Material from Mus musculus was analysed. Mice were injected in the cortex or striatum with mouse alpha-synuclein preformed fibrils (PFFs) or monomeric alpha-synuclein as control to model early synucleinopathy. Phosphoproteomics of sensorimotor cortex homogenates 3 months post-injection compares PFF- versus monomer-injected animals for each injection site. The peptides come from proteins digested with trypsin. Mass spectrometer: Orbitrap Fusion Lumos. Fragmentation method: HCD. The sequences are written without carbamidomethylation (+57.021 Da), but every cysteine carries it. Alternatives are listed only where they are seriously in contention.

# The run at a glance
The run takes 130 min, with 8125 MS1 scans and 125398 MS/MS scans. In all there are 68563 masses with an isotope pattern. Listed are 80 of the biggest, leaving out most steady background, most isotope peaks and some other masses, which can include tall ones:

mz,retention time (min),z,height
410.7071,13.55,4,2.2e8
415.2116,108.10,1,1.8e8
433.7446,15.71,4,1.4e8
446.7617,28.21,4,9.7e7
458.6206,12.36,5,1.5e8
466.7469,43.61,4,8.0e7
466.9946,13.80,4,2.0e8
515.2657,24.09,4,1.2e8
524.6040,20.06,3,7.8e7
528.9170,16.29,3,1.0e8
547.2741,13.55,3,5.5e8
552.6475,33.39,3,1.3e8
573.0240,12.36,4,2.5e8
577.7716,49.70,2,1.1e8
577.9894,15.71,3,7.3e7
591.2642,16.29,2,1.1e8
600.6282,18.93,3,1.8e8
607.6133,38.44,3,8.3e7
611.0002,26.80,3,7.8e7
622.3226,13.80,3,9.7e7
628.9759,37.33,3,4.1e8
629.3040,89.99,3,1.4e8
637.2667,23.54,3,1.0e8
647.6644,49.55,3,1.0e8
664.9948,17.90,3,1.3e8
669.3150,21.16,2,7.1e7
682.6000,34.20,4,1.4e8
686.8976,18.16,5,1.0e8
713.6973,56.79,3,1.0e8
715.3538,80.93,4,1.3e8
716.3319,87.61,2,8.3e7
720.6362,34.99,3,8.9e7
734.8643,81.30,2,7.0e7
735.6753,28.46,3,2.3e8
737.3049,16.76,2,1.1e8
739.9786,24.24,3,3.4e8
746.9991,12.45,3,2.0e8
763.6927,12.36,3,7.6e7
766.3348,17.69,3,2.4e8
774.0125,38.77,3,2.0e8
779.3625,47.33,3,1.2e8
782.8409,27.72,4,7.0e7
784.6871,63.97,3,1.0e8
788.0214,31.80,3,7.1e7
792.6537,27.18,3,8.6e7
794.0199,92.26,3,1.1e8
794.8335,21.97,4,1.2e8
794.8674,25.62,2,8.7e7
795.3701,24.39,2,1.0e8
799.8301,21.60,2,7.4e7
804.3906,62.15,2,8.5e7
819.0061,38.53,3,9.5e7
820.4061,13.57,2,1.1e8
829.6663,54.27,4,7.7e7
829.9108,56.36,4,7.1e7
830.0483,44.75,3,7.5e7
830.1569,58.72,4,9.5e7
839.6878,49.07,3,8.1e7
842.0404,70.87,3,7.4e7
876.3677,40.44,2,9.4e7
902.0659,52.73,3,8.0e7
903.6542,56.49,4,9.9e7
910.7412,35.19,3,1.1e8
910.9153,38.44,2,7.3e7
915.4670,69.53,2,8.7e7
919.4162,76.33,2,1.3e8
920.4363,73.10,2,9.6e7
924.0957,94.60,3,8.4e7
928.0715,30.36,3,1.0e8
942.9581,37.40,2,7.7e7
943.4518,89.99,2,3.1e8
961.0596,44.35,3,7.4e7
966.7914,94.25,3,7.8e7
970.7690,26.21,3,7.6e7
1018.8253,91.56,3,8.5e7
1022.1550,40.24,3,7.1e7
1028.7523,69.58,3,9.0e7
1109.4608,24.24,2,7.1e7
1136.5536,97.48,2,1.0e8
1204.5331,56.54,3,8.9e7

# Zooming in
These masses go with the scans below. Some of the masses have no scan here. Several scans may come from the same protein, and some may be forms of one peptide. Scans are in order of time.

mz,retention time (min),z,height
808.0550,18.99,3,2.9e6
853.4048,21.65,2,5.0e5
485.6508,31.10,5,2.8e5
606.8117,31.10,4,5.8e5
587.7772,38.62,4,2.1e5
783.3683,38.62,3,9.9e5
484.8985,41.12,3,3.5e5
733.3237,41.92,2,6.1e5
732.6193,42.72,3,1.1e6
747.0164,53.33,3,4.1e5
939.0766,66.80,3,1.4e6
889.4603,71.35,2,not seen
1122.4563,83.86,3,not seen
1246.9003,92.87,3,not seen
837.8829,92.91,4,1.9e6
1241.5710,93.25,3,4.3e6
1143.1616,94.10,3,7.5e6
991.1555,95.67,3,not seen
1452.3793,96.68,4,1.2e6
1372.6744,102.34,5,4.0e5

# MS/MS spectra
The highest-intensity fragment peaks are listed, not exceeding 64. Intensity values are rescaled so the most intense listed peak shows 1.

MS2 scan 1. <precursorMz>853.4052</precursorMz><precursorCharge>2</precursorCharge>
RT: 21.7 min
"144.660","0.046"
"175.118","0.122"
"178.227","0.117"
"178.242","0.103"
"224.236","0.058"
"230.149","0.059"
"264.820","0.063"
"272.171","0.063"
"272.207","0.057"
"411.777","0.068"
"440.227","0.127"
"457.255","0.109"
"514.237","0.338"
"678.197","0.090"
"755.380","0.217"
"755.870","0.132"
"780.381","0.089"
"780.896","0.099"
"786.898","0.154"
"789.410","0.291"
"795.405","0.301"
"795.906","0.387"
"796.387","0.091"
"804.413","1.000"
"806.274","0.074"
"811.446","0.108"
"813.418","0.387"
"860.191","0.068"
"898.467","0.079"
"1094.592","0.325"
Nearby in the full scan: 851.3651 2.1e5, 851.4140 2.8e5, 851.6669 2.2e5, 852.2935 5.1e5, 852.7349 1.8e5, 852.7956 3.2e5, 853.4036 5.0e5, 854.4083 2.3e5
Sequence: RNSSS(+79.97)PVSPASVPGQR - 75% or RNSS(+79.97)SPVSPASVPGQR - 5% or RNS(+79.97)SSPVSPASVPGQR - 5%
The doubt is over which residue is modified.
Source protein: Probable E3 ubiquitin-protein ligase IRF2BPL (Irf2bpl, Q8K3X4)
Fragment matches for the leading candidate:
- 175.118: y1
- 440.227: y4-NH3
- 457.255: y4
- 514.237: b5-H3PO4
- 804.413: parent-H3PO4++
- 811.446: y8
- 898.467: y9
- 1094.592: y11

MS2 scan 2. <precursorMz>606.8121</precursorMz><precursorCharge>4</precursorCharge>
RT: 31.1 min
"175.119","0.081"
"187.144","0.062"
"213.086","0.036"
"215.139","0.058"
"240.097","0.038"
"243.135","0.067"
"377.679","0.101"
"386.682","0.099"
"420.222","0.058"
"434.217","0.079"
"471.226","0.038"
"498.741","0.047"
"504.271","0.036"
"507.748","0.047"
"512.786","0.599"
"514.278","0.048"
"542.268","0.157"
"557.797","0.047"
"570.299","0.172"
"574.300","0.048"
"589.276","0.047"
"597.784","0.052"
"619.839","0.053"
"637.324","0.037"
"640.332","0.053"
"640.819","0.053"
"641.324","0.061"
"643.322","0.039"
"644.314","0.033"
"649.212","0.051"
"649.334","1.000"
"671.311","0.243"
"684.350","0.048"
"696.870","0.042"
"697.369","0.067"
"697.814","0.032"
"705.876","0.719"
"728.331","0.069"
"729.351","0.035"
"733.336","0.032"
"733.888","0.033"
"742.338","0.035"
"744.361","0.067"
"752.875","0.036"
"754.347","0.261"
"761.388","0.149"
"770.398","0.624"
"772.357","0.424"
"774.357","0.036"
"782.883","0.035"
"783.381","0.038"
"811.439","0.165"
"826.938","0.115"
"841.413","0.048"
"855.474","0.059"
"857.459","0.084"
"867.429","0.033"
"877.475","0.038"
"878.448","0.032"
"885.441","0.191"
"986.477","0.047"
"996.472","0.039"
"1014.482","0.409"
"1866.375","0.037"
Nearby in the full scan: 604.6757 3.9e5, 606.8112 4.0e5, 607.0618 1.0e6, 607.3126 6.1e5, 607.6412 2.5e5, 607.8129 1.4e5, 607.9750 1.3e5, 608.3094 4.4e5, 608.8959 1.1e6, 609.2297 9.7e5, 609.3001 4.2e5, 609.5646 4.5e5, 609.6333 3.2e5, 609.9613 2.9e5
Sequence: RQEGAETLELSADGRPVTTHTR - 99%
Source protein: Vesicular glutamate transporter 1 (Slc17a7, Q3TXX4)
Fragment matches:
- 175.119: y1
- 187.144: internal-TL-CO
- 215.139: internal-TL
- 243.135: internal-LE
- 377.679: b7-H2O++
- 386.682: b7++
- 434.217: b8-H2O++
- 471.226: b4
- 498.741: b9-H2O++
- 504.271: y9-NH3++
- 507.748: b9++
- 512.786: y9++
- 514.278: y4
- 542.268: b5
- 570.299: y10++
- 640.332: y12-H2O++
- 640.819: y12-NH3++
- 641.324: y12-NH3++ isotope
- 643.322: b12++
- 649.334: y12++
- 671.311: b6
- 696.870: y13-H2O++
- 697.369: y6-NH3
- 705.876: y13++
- 729.351: b14++
- 744.361: a7
- 754.347: b7-H2O
- 761.388: y14-H2O++
- 770.398: y14++
- 772.357: b7
- 811.439: y7
- 826.938: y15++
- 867.429: b8-H2O
- 885.441: b8
- 996.472: b9-H2O
- 1014.482: b9

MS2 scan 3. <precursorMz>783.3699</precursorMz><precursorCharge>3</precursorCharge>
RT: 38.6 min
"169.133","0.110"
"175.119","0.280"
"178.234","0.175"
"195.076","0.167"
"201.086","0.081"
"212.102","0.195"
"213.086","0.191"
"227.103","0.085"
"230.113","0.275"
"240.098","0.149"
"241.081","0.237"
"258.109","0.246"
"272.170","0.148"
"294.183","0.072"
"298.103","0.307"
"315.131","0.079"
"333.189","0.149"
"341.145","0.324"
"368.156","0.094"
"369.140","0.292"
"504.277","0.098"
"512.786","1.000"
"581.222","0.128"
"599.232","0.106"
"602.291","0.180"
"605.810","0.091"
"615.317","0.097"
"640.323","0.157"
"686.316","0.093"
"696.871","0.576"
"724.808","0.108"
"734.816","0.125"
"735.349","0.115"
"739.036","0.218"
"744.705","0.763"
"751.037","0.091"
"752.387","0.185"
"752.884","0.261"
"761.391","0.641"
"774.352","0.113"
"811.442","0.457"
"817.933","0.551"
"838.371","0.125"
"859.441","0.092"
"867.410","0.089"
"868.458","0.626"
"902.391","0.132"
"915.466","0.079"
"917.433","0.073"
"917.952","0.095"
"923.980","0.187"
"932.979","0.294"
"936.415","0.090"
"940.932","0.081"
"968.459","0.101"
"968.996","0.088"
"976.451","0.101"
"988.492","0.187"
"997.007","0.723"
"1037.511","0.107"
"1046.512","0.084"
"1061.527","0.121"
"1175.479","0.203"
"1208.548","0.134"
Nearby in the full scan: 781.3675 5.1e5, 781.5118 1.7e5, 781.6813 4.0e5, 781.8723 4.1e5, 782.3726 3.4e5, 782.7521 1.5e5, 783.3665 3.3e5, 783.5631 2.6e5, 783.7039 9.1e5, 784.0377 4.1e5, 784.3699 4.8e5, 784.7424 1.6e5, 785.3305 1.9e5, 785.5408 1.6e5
Against scan 2, this peptide measures about 76.13 Da lighter. The peaks in common include that scan's y1, y7 and y9++.
Sequence: QEGAETLELS(+79.97)ADGRPVTTHTR - 99%
Source protein: Vesicular glutamate transporter 1 (Slc17a7, Q3TXX4)
Fragment matches:
- 175.119: y1
- 201.086: internal-AE
- 230.113: a2
- 240.098: b2-H2O
- 241.081: b2-NH3
- 258.109: b2
- 298.103: b3-NH3
- 315.131: b3
- 368.156: b4-H2O
- 369.140: b4-NH3
- 504.277: y9-NH3++
- 512.786: y9++
- 599.232: b6-NH3
- 605.810: y11++
- 615.317: y5
- 640.323: y12-H3PO4++
- 696.871: y13-H3PO4++
- 761.391: y14-H3PO4++
- 811.442: y7
- 817.933: y15-H3PO4++
- 868.458: y16-H3PO4++
- 932.979: y17-H3PO4++
- 997.007: y19-H3PO4++
- 1061.527: y20-H3PO4++

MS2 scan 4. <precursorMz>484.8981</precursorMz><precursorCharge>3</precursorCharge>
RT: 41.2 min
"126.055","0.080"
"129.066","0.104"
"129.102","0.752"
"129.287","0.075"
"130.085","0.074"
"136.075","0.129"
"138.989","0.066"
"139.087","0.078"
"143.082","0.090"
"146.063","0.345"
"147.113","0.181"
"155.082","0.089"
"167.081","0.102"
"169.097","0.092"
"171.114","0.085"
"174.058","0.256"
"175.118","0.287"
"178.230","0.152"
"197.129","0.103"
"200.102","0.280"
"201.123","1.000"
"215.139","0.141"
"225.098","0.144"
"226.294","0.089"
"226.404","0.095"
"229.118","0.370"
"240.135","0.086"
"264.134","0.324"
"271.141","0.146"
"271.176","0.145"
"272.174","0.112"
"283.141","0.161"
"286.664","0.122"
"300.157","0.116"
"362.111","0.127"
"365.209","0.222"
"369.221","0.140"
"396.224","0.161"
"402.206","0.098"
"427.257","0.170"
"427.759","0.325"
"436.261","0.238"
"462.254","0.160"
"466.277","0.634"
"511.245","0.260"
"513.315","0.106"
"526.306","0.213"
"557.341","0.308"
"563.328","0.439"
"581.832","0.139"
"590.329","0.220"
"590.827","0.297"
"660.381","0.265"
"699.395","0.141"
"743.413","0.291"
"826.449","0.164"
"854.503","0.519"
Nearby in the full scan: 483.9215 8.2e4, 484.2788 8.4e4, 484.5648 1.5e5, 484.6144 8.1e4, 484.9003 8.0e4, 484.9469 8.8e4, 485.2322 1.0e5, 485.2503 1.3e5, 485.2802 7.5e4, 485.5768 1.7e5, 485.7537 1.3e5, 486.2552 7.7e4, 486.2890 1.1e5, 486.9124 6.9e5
Sequence: unidentified

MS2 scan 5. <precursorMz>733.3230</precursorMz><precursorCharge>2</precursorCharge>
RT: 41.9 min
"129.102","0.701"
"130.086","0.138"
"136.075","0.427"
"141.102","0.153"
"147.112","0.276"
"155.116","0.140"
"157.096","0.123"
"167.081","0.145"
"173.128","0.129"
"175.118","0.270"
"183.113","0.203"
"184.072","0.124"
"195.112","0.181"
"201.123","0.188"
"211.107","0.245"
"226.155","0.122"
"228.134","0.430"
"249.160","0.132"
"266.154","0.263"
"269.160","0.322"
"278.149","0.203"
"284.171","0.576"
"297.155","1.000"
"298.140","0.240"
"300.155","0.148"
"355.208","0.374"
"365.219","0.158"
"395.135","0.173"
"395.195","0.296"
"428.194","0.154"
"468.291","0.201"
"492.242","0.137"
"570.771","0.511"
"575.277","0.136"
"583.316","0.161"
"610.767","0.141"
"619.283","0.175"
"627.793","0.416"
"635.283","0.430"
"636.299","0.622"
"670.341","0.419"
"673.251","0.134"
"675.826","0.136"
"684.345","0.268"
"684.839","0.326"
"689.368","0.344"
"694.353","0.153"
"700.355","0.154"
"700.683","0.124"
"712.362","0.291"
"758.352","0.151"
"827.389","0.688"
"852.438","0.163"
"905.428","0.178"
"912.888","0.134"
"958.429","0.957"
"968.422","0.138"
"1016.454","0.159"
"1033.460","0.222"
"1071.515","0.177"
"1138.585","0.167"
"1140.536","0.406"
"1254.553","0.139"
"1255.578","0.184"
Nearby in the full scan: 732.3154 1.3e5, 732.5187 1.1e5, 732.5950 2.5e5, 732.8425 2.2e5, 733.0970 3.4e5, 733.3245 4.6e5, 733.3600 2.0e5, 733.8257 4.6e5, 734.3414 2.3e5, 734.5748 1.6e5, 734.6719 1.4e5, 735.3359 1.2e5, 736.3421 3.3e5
Sequence: INS(+79.97)LMDEDIAHK - 99%
Source protein: Glutamate receptor ionotropic, delta-1 (Grid1, Q61627)
Fragment matches:
- 129.102: y1-H2O
- 130.086: y1-NH3
- 147.112: y1
- 211.107: b2-NH3
- 228.134: b2
- 284.171: y2
- 297.155: b3-H3PO4
- 300.155: internal-DIA
- 355.208: y3
- 395.135: b3
- 468.291: y4
- 570.771: y10-H3PO4++
- 583.316: y5
- 627.793: y11-H3PO4++
- 694.353: y6-H2O
- 712.362: y6
- 827.389: y7
- 958.429: y8
- 1071.515: y9
- 1140.536: y10-H3PO4

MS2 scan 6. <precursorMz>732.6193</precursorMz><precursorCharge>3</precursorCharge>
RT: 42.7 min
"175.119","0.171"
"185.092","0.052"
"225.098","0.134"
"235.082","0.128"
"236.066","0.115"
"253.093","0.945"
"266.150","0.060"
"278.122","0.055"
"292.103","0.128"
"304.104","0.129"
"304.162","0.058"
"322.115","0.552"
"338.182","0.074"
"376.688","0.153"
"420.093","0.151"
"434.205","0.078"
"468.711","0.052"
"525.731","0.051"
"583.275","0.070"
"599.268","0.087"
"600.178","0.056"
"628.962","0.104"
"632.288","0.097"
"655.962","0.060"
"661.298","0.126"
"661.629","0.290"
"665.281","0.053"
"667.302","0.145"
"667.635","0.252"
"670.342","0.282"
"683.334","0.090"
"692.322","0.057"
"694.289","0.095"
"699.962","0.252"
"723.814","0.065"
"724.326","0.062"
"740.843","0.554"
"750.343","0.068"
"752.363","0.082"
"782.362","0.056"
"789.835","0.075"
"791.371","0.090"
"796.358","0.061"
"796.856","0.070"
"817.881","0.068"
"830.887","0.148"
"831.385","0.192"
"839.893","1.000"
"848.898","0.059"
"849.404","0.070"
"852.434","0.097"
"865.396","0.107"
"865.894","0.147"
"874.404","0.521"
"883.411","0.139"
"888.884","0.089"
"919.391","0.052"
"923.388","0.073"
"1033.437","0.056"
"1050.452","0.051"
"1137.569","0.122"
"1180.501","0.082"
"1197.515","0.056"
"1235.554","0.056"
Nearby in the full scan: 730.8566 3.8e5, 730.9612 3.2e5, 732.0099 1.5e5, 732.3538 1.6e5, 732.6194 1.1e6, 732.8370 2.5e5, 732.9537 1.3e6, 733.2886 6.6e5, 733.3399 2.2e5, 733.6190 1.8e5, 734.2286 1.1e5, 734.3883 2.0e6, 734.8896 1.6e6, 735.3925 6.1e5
Sequence: DHS(+79.97)PTPSVFNS(+79.97)DEERYR - 99%
Source protein: Pre-mRNA 3'-end-processing factor FIP1 (Fip1l1, Q9D824)
Fragment matches:
- 175.119: y1
- 185.092: internal-PS
- 225.098: a2
- 235.082: b2-H2O
- 253.093: b2
- 322.115: b3-H3PO4
- 338.182: y2
- 376.688: y5++
- 420.093: b3
- 434.205: y6++
- 468.711: y7-H3PO4++
- 525.731: y8-H3PO4++
- 599.268: y9-H3PO4++
- 600.178: b5-H2O
- 692.322: y11-H3PO4++
- 699.962: parent-H3PO4+++
- 740.843: y12-H3PO4++
- 752.363: y5
- 789.835: y12++
- 791.371: y13-H3PO4++
- 839.893: y14-H3PO4++
- 888.884: y14++
- 923.388: y15-H3PO4++
- 1050.452: y8-H3PO4

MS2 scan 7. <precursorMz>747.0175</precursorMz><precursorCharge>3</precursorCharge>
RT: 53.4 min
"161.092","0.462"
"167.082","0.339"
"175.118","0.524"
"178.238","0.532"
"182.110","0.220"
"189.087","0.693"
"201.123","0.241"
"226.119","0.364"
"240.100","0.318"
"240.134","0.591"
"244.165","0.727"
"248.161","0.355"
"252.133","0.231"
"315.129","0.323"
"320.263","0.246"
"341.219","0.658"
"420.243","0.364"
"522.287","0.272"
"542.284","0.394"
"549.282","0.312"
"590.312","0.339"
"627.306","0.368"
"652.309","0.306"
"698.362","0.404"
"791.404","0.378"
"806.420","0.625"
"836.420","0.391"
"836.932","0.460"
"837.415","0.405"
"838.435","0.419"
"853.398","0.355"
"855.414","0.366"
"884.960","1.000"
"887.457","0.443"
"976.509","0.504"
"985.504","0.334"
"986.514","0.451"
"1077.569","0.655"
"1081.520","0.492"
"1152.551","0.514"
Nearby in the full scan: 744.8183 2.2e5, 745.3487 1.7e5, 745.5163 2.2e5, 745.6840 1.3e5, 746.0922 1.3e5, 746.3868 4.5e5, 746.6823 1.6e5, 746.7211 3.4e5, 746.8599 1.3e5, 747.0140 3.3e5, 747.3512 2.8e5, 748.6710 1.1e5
Sequence: TSS(+79.97)NPGALSHETGLSGLETATK isolated at M+1 - 55% or TS(+79.97)SNPGALSHETGLSGLETATK isolated at M+1 - 20% or T(+79.97)SSNPGALSHETGLSGLETATK isolated at M+1 - 10%
The doubt is over which residue is modified.
Source protein: Oxidation resistance protein 1 (Oxr1, Q4KMM3)
Fragment matches for the leading candidate:
- 161.092: a2
- 189.087: b2
- 226.119: internal-PGA
- 248.161: y2
- 420.243: y4
- 549.282: y5
- 806.420: y8
- 836.420: y17++
- 884.960: y18++
- 976.509: y10
- 1077.569: y11

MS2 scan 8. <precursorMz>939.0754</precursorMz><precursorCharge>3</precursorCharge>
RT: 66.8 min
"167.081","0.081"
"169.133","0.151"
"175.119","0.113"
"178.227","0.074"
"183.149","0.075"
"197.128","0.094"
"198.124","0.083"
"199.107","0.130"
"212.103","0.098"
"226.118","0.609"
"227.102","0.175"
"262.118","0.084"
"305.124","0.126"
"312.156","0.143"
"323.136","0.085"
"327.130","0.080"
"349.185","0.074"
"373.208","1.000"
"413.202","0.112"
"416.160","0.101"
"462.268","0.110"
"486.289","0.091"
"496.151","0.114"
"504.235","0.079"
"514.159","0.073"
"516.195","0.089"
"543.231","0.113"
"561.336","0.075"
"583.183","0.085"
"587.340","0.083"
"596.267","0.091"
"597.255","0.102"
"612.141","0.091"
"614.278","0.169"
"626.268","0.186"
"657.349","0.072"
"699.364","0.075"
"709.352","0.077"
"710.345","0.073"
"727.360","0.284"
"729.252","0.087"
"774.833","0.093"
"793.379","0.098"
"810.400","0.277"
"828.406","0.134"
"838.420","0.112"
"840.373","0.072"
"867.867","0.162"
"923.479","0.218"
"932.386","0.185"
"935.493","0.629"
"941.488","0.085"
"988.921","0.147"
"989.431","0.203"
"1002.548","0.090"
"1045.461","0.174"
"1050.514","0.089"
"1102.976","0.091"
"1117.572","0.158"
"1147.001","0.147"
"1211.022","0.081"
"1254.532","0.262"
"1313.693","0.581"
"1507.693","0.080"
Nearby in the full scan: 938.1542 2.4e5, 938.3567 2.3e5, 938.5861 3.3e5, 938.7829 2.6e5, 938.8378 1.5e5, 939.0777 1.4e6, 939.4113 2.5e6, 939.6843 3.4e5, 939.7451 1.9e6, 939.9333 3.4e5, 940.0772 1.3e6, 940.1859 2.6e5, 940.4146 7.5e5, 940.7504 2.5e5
Sequence: QS(+79.97)SMDSEGNFNPQPVDTSNITIPEK - 45% or QSS(+79.97)MDSEGNFNPQPVDTSNITIPEK - 35% or QSSMDS(+79.97)EGNFNPQPVDTSNITIPEK - 5%
The doubt is over which residue is modified.
Source protein: Ryanodine receptor 2 (Ryr2, E9Q401)
Fragment matches for the leading candidate:
- 312.156: internal-PVD
- 373.208: y3
- 413.202: internal-PVDT
- 416.160: b4-H3PO4
- 486.289: y4
- 587.340: y5
- 612.141: b5-NH3
- 614.278: internal-PVDTSN
- 657.349: y12++
- 1002.548: y9
- 1050.514: y19++
- 1117.572: y10
- 1313.693: y12
Further peaks fit a co-eluting peptide: HGGYQPSDEHKTDLNPDNLQGGDDLDPNYVLSSR, 4+, precursor 939.19. Ions: y1 175.119, y3 349.185, y4 462.268, b5 543.231, y5 561.336, y8 935.493, y14 1507.693

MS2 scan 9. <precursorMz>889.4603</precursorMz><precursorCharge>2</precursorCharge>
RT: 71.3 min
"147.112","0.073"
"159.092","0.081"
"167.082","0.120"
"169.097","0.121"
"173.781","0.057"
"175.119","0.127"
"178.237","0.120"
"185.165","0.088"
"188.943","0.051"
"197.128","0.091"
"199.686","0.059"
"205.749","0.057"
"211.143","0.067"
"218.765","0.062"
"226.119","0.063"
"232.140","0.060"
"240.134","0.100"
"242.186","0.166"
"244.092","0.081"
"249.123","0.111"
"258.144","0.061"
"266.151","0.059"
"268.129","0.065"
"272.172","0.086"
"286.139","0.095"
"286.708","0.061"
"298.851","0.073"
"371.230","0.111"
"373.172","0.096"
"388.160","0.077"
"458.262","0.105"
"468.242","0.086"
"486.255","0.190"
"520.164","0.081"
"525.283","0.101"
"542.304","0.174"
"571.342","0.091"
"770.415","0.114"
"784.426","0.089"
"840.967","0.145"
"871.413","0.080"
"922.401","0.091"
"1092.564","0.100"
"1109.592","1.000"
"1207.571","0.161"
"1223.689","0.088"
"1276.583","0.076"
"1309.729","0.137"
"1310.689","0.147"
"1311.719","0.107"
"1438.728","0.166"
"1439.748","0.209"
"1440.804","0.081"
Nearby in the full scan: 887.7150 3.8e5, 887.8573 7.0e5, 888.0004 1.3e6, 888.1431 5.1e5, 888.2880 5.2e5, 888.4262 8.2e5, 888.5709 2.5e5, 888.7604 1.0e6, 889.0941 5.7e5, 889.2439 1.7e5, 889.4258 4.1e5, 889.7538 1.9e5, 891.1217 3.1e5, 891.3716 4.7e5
Sequence: IKESLPIELDQLS(+79.97)GR - 99%
Source protein: Oxidation resistance protein 1 (Oxr1, Q4KMM3)
Fragment matches:
- 175.119: y1
- 232.140: y2
- 242.186: b2
- 371.230: b3
- 458.262: b4
- 542.304: y5-H3PO4
- 571.342: b5
- 770.415: y7-H3PO4
- 1109.592: y10-H3PO4
- 1207.571: y10

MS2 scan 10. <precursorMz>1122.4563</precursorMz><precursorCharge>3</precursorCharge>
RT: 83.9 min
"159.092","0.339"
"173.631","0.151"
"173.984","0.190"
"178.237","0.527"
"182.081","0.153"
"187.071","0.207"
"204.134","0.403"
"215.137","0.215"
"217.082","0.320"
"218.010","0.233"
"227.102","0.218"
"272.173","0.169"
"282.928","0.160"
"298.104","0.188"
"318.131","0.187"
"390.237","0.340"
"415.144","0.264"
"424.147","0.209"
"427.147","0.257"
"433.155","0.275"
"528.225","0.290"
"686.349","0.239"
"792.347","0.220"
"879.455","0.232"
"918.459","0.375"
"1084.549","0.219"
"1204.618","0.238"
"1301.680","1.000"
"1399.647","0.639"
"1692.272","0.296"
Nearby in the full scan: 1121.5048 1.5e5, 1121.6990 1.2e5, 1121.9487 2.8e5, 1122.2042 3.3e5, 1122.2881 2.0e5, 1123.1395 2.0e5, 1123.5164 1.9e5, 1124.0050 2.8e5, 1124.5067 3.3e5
Sequence: none found

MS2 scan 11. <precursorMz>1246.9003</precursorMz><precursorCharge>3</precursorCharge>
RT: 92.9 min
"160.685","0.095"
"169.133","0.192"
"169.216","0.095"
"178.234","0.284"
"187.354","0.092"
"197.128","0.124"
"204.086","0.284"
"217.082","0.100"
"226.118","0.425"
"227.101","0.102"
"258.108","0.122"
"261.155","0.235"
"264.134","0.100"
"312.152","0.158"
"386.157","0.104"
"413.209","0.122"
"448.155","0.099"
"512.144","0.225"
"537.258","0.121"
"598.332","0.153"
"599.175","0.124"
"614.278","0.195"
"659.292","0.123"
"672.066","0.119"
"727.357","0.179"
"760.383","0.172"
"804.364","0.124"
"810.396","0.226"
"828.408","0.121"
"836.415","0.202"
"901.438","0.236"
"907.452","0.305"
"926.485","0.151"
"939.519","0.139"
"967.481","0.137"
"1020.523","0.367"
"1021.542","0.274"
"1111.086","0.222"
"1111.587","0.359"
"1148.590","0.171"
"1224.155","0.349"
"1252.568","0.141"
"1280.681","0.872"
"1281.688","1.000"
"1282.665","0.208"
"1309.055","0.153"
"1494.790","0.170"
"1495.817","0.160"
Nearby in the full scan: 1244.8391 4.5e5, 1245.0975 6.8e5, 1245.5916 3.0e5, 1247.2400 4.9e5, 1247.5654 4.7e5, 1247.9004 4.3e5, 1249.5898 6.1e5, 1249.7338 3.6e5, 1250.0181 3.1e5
Sequence: QSS(+79.97)M(+15.99)DSEGNFNPQPVDTSNITIPEKLEYFINK - 20% or QSSM(+15.99)DS(+79.97)EGNFNPQPVDTSNITIPEKLEYFINK - 20% or QS(+79.97)SM(+15.99)DSEGNFNPQPVDTSNITIPEKLEYFINK - 20%
The doubt is over which residue is modified.
Source protein: Ryanodine receptor 2 (Ryr2, E9Q401), if the peptide is right
Fragment matches for the leading candidate:
- 261.155: y2
- 926.485: y7
- 1111.086: y19++
- 1111.587: y19++ isotope
- 1280.681: y10
- 1281.688: y10 isotope
- 1494.790: y12

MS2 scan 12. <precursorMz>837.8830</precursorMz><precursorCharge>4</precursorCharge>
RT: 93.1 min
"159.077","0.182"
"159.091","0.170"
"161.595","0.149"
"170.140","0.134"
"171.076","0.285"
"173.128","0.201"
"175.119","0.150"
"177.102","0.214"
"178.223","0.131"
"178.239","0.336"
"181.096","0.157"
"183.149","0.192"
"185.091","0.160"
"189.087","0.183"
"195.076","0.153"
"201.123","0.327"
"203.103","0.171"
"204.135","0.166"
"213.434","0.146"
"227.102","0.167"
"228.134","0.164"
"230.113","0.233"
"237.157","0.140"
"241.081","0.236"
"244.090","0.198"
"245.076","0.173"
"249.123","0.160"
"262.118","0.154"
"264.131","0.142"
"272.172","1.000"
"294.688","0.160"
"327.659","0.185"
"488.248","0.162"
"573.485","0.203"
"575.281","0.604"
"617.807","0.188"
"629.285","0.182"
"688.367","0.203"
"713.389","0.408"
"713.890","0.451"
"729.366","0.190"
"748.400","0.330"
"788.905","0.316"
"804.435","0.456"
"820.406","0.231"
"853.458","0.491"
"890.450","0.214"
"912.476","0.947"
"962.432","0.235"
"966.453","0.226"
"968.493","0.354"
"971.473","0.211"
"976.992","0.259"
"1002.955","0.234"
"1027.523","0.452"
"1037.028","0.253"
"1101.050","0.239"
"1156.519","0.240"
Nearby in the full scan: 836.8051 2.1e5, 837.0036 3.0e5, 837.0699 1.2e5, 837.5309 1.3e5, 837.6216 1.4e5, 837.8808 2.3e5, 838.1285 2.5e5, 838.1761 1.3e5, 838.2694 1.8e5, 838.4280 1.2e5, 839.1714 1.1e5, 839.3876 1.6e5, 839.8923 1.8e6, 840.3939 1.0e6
Sequence: STEESLSEDAFTESELS(+79.97)PIREELLSSEPR isolated at M+1 - 90%
Source protein: Oxidation resistance protein 1 (Oxr1, Q4KMM3)
Fragment matches:
- 171.076: b2-H2O
- 175.119: y1
- 189.087: b2
- 272.172: y2
- 488.248: y4
- 575.281: y5
- 629.285: b6-H2O
- 688.367: y6
- 713.389: y12++
- 713.890: y12++ isotope
- 804.435: y14-H3PO4++
- 912.476: y8-H2O
- 976.992: y17-H3PO4++
- 1027.523: y18-H3PO4++
- 1101.050: y19-H3PO4++

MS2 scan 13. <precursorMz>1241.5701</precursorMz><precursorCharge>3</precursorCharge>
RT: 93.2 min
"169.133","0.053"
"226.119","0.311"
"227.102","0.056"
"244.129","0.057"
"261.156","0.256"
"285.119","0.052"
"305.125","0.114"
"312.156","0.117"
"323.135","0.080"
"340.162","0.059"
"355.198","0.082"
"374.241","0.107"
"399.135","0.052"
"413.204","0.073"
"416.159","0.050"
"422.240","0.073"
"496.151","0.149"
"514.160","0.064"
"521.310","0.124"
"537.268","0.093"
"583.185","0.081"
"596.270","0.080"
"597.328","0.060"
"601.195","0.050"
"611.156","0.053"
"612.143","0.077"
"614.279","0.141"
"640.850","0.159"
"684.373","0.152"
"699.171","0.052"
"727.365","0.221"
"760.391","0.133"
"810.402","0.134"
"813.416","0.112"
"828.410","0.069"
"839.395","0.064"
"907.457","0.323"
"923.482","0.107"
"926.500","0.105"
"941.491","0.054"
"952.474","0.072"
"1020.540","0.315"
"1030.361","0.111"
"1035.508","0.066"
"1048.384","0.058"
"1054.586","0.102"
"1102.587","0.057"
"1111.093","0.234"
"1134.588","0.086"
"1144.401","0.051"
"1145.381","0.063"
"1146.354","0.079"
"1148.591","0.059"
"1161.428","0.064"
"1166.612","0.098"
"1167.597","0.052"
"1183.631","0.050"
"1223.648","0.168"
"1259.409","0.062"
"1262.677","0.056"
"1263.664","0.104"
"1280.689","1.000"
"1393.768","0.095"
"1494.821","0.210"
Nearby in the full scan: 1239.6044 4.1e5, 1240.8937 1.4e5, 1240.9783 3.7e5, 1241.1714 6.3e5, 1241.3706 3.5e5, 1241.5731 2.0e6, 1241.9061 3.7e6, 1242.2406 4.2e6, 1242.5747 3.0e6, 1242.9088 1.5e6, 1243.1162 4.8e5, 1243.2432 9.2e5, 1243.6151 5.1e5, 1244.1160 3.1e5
Sequence: QSS(+79.97)MDSEGNFNPQPVDTSNITIPEKLEYFINK - 45% or QS(+79.97)SMDSEGNFNPQPVDTSNITIPEKLEYFINK - 40%
The doubt is over which residue is modified.
Source protein: Ryanodine receptor 2 (Ryr2, E9Q401)
Fragment matches for the leading candidate:
- 226.119: internal-PQ
- 227.102: internal-PE
- 244.129: y2-NH3
- 261.156: y2
- 285.119: b3-H3PO4
- 312.156: internal-PVD
- 340.162: internal-NPQ
- 355.198: internal-PEK
- 374.241: y3
- 413.204: internal-PVDT
- 416.159: b4-H3PO4
- 422.240: internal-PQPV
- 521.310: y4
- 537.268: internal-PQPVD
- 597.328: internal-PEKLE
- 611.156: b5-H2O
- 612.143: b5-NH3
- 614.279: internal-PVDTSN
- 640.850: y10++
- 684.373: y5
- 699.171: b6-NH3
- 760.391: internal-PEKLEY
- 813.416: y6
- 926.500: y7
- 1054.586: y8
- 1102.587: y19-NH3++
- 1111.093: y19++
- 1146.354: b10-NH3
- 1166.612: y9-NH3
- 1183.631: y9
- 1223.648: y21++
- 1259.409: b11-H2O
- 1262.677: y10-H2O
- 1263.664: y10-NH3
- 1280.689: y10
- 1393.768: y11
- 1494.821: y12

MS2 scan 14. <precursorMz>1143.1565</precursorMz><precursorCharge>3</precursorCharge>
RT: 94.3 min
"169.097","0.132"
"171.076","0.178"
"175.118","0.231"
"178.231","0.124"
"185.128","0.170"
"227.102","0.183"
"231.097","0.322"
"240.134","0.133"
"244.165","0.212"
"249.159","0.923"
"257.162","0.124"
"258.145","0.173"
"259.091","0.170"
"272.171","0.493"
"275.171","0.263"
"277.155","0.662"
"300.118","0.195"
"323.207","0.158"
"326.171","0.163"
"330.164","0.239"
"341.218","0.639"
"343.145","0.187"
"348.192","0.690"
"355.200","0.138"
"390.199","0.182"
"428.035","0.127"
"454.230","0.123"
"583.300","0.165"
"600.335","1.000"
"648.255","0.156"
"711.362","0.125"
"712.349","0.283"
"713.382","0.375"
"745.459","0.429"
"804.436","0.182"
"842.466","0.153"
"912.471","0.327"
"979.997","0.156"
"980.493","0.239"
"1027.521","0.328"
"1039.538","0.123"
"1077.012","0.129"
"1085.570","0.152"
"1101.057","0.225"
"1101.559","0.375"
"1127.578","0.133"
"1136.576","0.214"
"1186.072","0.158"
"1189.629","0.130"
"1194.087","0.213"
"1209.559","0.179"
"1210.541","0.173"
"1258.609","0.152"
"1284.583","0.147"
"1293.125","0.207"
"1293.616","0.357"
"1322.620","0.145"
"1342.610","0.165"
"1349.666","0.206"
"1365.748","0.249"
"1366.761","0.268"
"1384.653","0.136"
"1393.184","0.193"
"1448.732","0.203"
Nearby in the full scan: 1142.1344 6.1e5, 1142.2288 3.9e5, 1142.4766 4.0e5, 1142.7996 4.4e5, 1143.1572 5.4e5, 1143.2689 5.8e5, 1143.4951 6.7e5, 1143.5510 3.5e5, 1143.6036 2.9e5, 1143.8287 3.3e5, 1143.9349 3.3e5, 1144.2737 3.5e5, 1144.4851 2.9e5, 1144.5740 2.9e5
Sequence: S(+79.97)TEESLSEDAFTESELS(+79.97)PIREELLSSEPR - 50% or ST(+79.97)EESLSEDAFTESELS(+79.97)PIREELLSSEPR - 15% or STEES(+79.97)LSEDAFTESELS(+79.97)PIREELLSSEPR - 15%
The doubt is over which residue is modified.
Source protein: Oxidation resistance protein 1 (Oxr1, Q4KMM3), if the peptide is right
Fragment matches for the leading candidate:
- 171.076: b2-H3PO4
- 175.118: y1
- 272.171: y2
- 300.118: b3-H3PO4
- 330.164: internal-ESL
- 713.382: y12++
- 804.436: y14-H3PO4++
- 912.471: y8-H2O
- 1027.521: y18-H3PO4++
- 1101.057: y19-H3PO4++
- 1101.559: y19-H3PO4++ isotope
- 1136.576: y20-H3PO4++
- 1194.087: y21-H3PO4++
- 1258.609: y22-H3PO4++
- 1342.610: y23-NH3++
Further peaks fit a co-eluting peptide: YIAIASTTVETAEPEKEVEPALELLEPIDQK, 3+, precursor 1142.93. Ions: y2 275.171, b2 277.155, b3 348.192, y3 390.199, y5 600.335, y7 842.466

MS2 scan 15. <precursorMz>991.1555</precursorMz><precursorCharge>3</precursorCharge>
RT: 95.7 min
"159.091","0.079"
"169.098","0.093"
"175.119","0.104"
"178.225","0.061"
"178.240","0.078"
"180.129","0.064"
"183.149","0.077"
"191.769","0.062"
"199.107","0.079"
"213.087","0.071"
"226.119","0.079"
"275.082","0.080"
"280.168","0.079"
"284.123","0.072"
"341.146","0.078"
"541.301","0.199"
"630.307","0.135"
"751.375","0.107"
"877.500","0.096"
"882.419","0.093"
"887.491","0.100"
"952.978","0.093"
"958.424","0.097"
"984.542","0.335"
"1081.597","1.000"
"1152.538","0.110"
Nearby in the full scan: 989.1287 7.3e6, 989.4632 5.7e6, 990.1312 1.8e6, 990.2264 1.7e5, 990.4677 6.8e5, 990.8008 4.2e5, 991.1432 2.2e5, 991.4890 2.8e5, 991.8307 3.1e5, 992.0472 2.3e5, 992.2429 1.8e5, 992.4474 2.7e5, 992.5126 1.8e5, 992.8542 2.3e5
Sequence: QMT(+79.97)PVKGEPLGVICNWPPALESALQR - 60%
Source protein: Disco-interacting protein 2 homolog B (Dip2b, Q3UH60), if the peptide is right
Fragment matches:
- 159.091: imm. W
- 169.098: internal-PA
- 175.119: y1
- 275.082: internal-CN
- 284.123: internal-GEP
- 541.301: y10++
- 887.491: y8
- 984.542: y9
- 1081.597: y10

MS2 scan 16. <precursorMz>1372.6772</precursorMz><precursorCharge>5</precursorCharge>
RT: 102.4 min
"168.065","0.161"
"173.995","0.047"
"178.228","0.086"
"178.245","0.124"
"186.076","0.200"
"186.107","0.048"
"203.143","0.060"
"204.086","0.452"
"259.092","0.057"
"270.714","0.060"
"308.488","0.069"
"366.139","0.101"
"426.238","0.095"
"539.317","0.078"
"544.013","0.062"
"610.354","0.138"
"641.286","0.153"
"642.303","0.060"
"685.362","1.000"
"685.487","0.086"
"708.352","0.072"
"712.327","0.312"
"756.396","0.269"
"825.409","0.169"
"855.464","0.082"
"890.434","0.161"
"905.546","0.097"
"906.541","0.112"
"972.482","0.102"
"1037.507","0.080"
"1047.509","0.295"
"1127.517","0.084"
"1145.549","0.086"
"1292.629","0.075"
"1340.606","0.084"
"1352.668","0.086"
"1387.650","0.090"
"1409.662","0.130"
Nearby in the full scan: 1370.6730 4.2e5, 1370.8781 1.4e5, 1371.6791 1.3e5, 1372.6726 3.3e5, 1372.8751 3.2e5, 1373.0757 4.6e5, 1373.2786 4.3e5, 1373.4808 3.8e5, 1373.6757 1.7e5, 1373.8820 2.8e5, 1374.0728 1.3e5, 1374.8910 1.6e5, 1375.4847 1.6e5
Sequence: unidentified

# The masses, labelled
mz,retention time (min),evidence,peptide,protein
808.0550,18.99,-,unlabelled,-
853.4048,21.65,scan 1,RNSSS(+79.97)PVSPASVPGQR (site uncertain),Irf2bpl
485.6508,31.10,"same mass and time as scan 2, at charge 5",RQEGAETLELSADGRPVTTHTR,Slc17a7
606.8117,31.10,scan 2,RQEGAETLELSADGRPVTTHTR,Slc17a7
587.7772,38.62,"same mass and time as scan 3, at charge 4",QEGAETLELS(+79.97)ADGRPVTTHTR,Slc17a7
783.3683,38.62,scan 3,QEGAETLELS(+79.97)ADGRPVTTHTR,Slc17a7
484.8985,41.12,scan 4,unlabelled,-
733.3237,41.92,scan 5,INS(+79.97)LMDEDIAHK,Grid1
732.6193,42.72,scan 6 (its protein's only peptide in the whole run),DHS(+79.97)PTPSVFNS(+79.97)DEERYR,Fip1l1 (rests on one peptide)
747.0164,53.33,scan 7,TSS(+79.97)NPGALSHETGLSGLETATK isolated at M+1 (site uncertain),Oxr1
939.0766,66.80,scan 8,QS(+79.97)SMDSEGNFNPQPVDTSNITIPEK (site uncertain),Ryr2
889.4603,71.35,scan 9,IKESLPIELDQLS(+79.97)GR,Oxr1
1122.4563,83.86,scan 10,unlabelled,-
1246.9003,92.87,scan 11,QSS(+79.97)M(+15.99)DSEGNFNPQPVDTSNITIPEKLEYFINK (only a guess),"Ryr2, if the peptide is right"
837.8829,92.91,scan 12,STEESLSEDAFTESELS(+79.97)PIREELLSSEPR isolated at M+1,Oxr1
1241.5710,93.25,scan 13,QSS(+79.97)MDSEGNFNPQPVDTSNITIPEKLEYFINK (site uncertain),Ryr2
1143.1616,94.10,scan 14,S(+79.97)TEESLSEDAFTESELS(+79.97)PIREELLSSEPR (uncertain),"Oxr1, if the peptide is right"
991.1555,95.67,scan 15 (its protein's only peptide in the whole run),QMT(+79.97)PVKGEPLGVICNWPPALESALQR (uncertain),"Dip2b, if the peptide is right (rests on one peptide)"
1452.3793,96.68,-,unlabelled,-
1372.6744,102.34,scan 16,unlabelled,-

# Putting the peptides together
- Scans 2 and 3: 2 peptides of Vesicular glutamate transporter 1 (Slc17a7, Q3TXX4). These scans cover residues 26-47 of its 560 residues.
- Scans 7, 9 and 12: 3 peptides of Oxidation resistance protein 1 (Oxr1, Q4KMM3). These scans cover residues 282-296, 330-358 and 394-415 of its 866 residues. Scan 14 may belong here too.
- Scans 8 and 13: 2 peptides of Ryanodine receptor 2 (Ryr2, E9Q401). These scans cover residues 2691-2722 of its 4966 residues. Scan 11 may belong here too.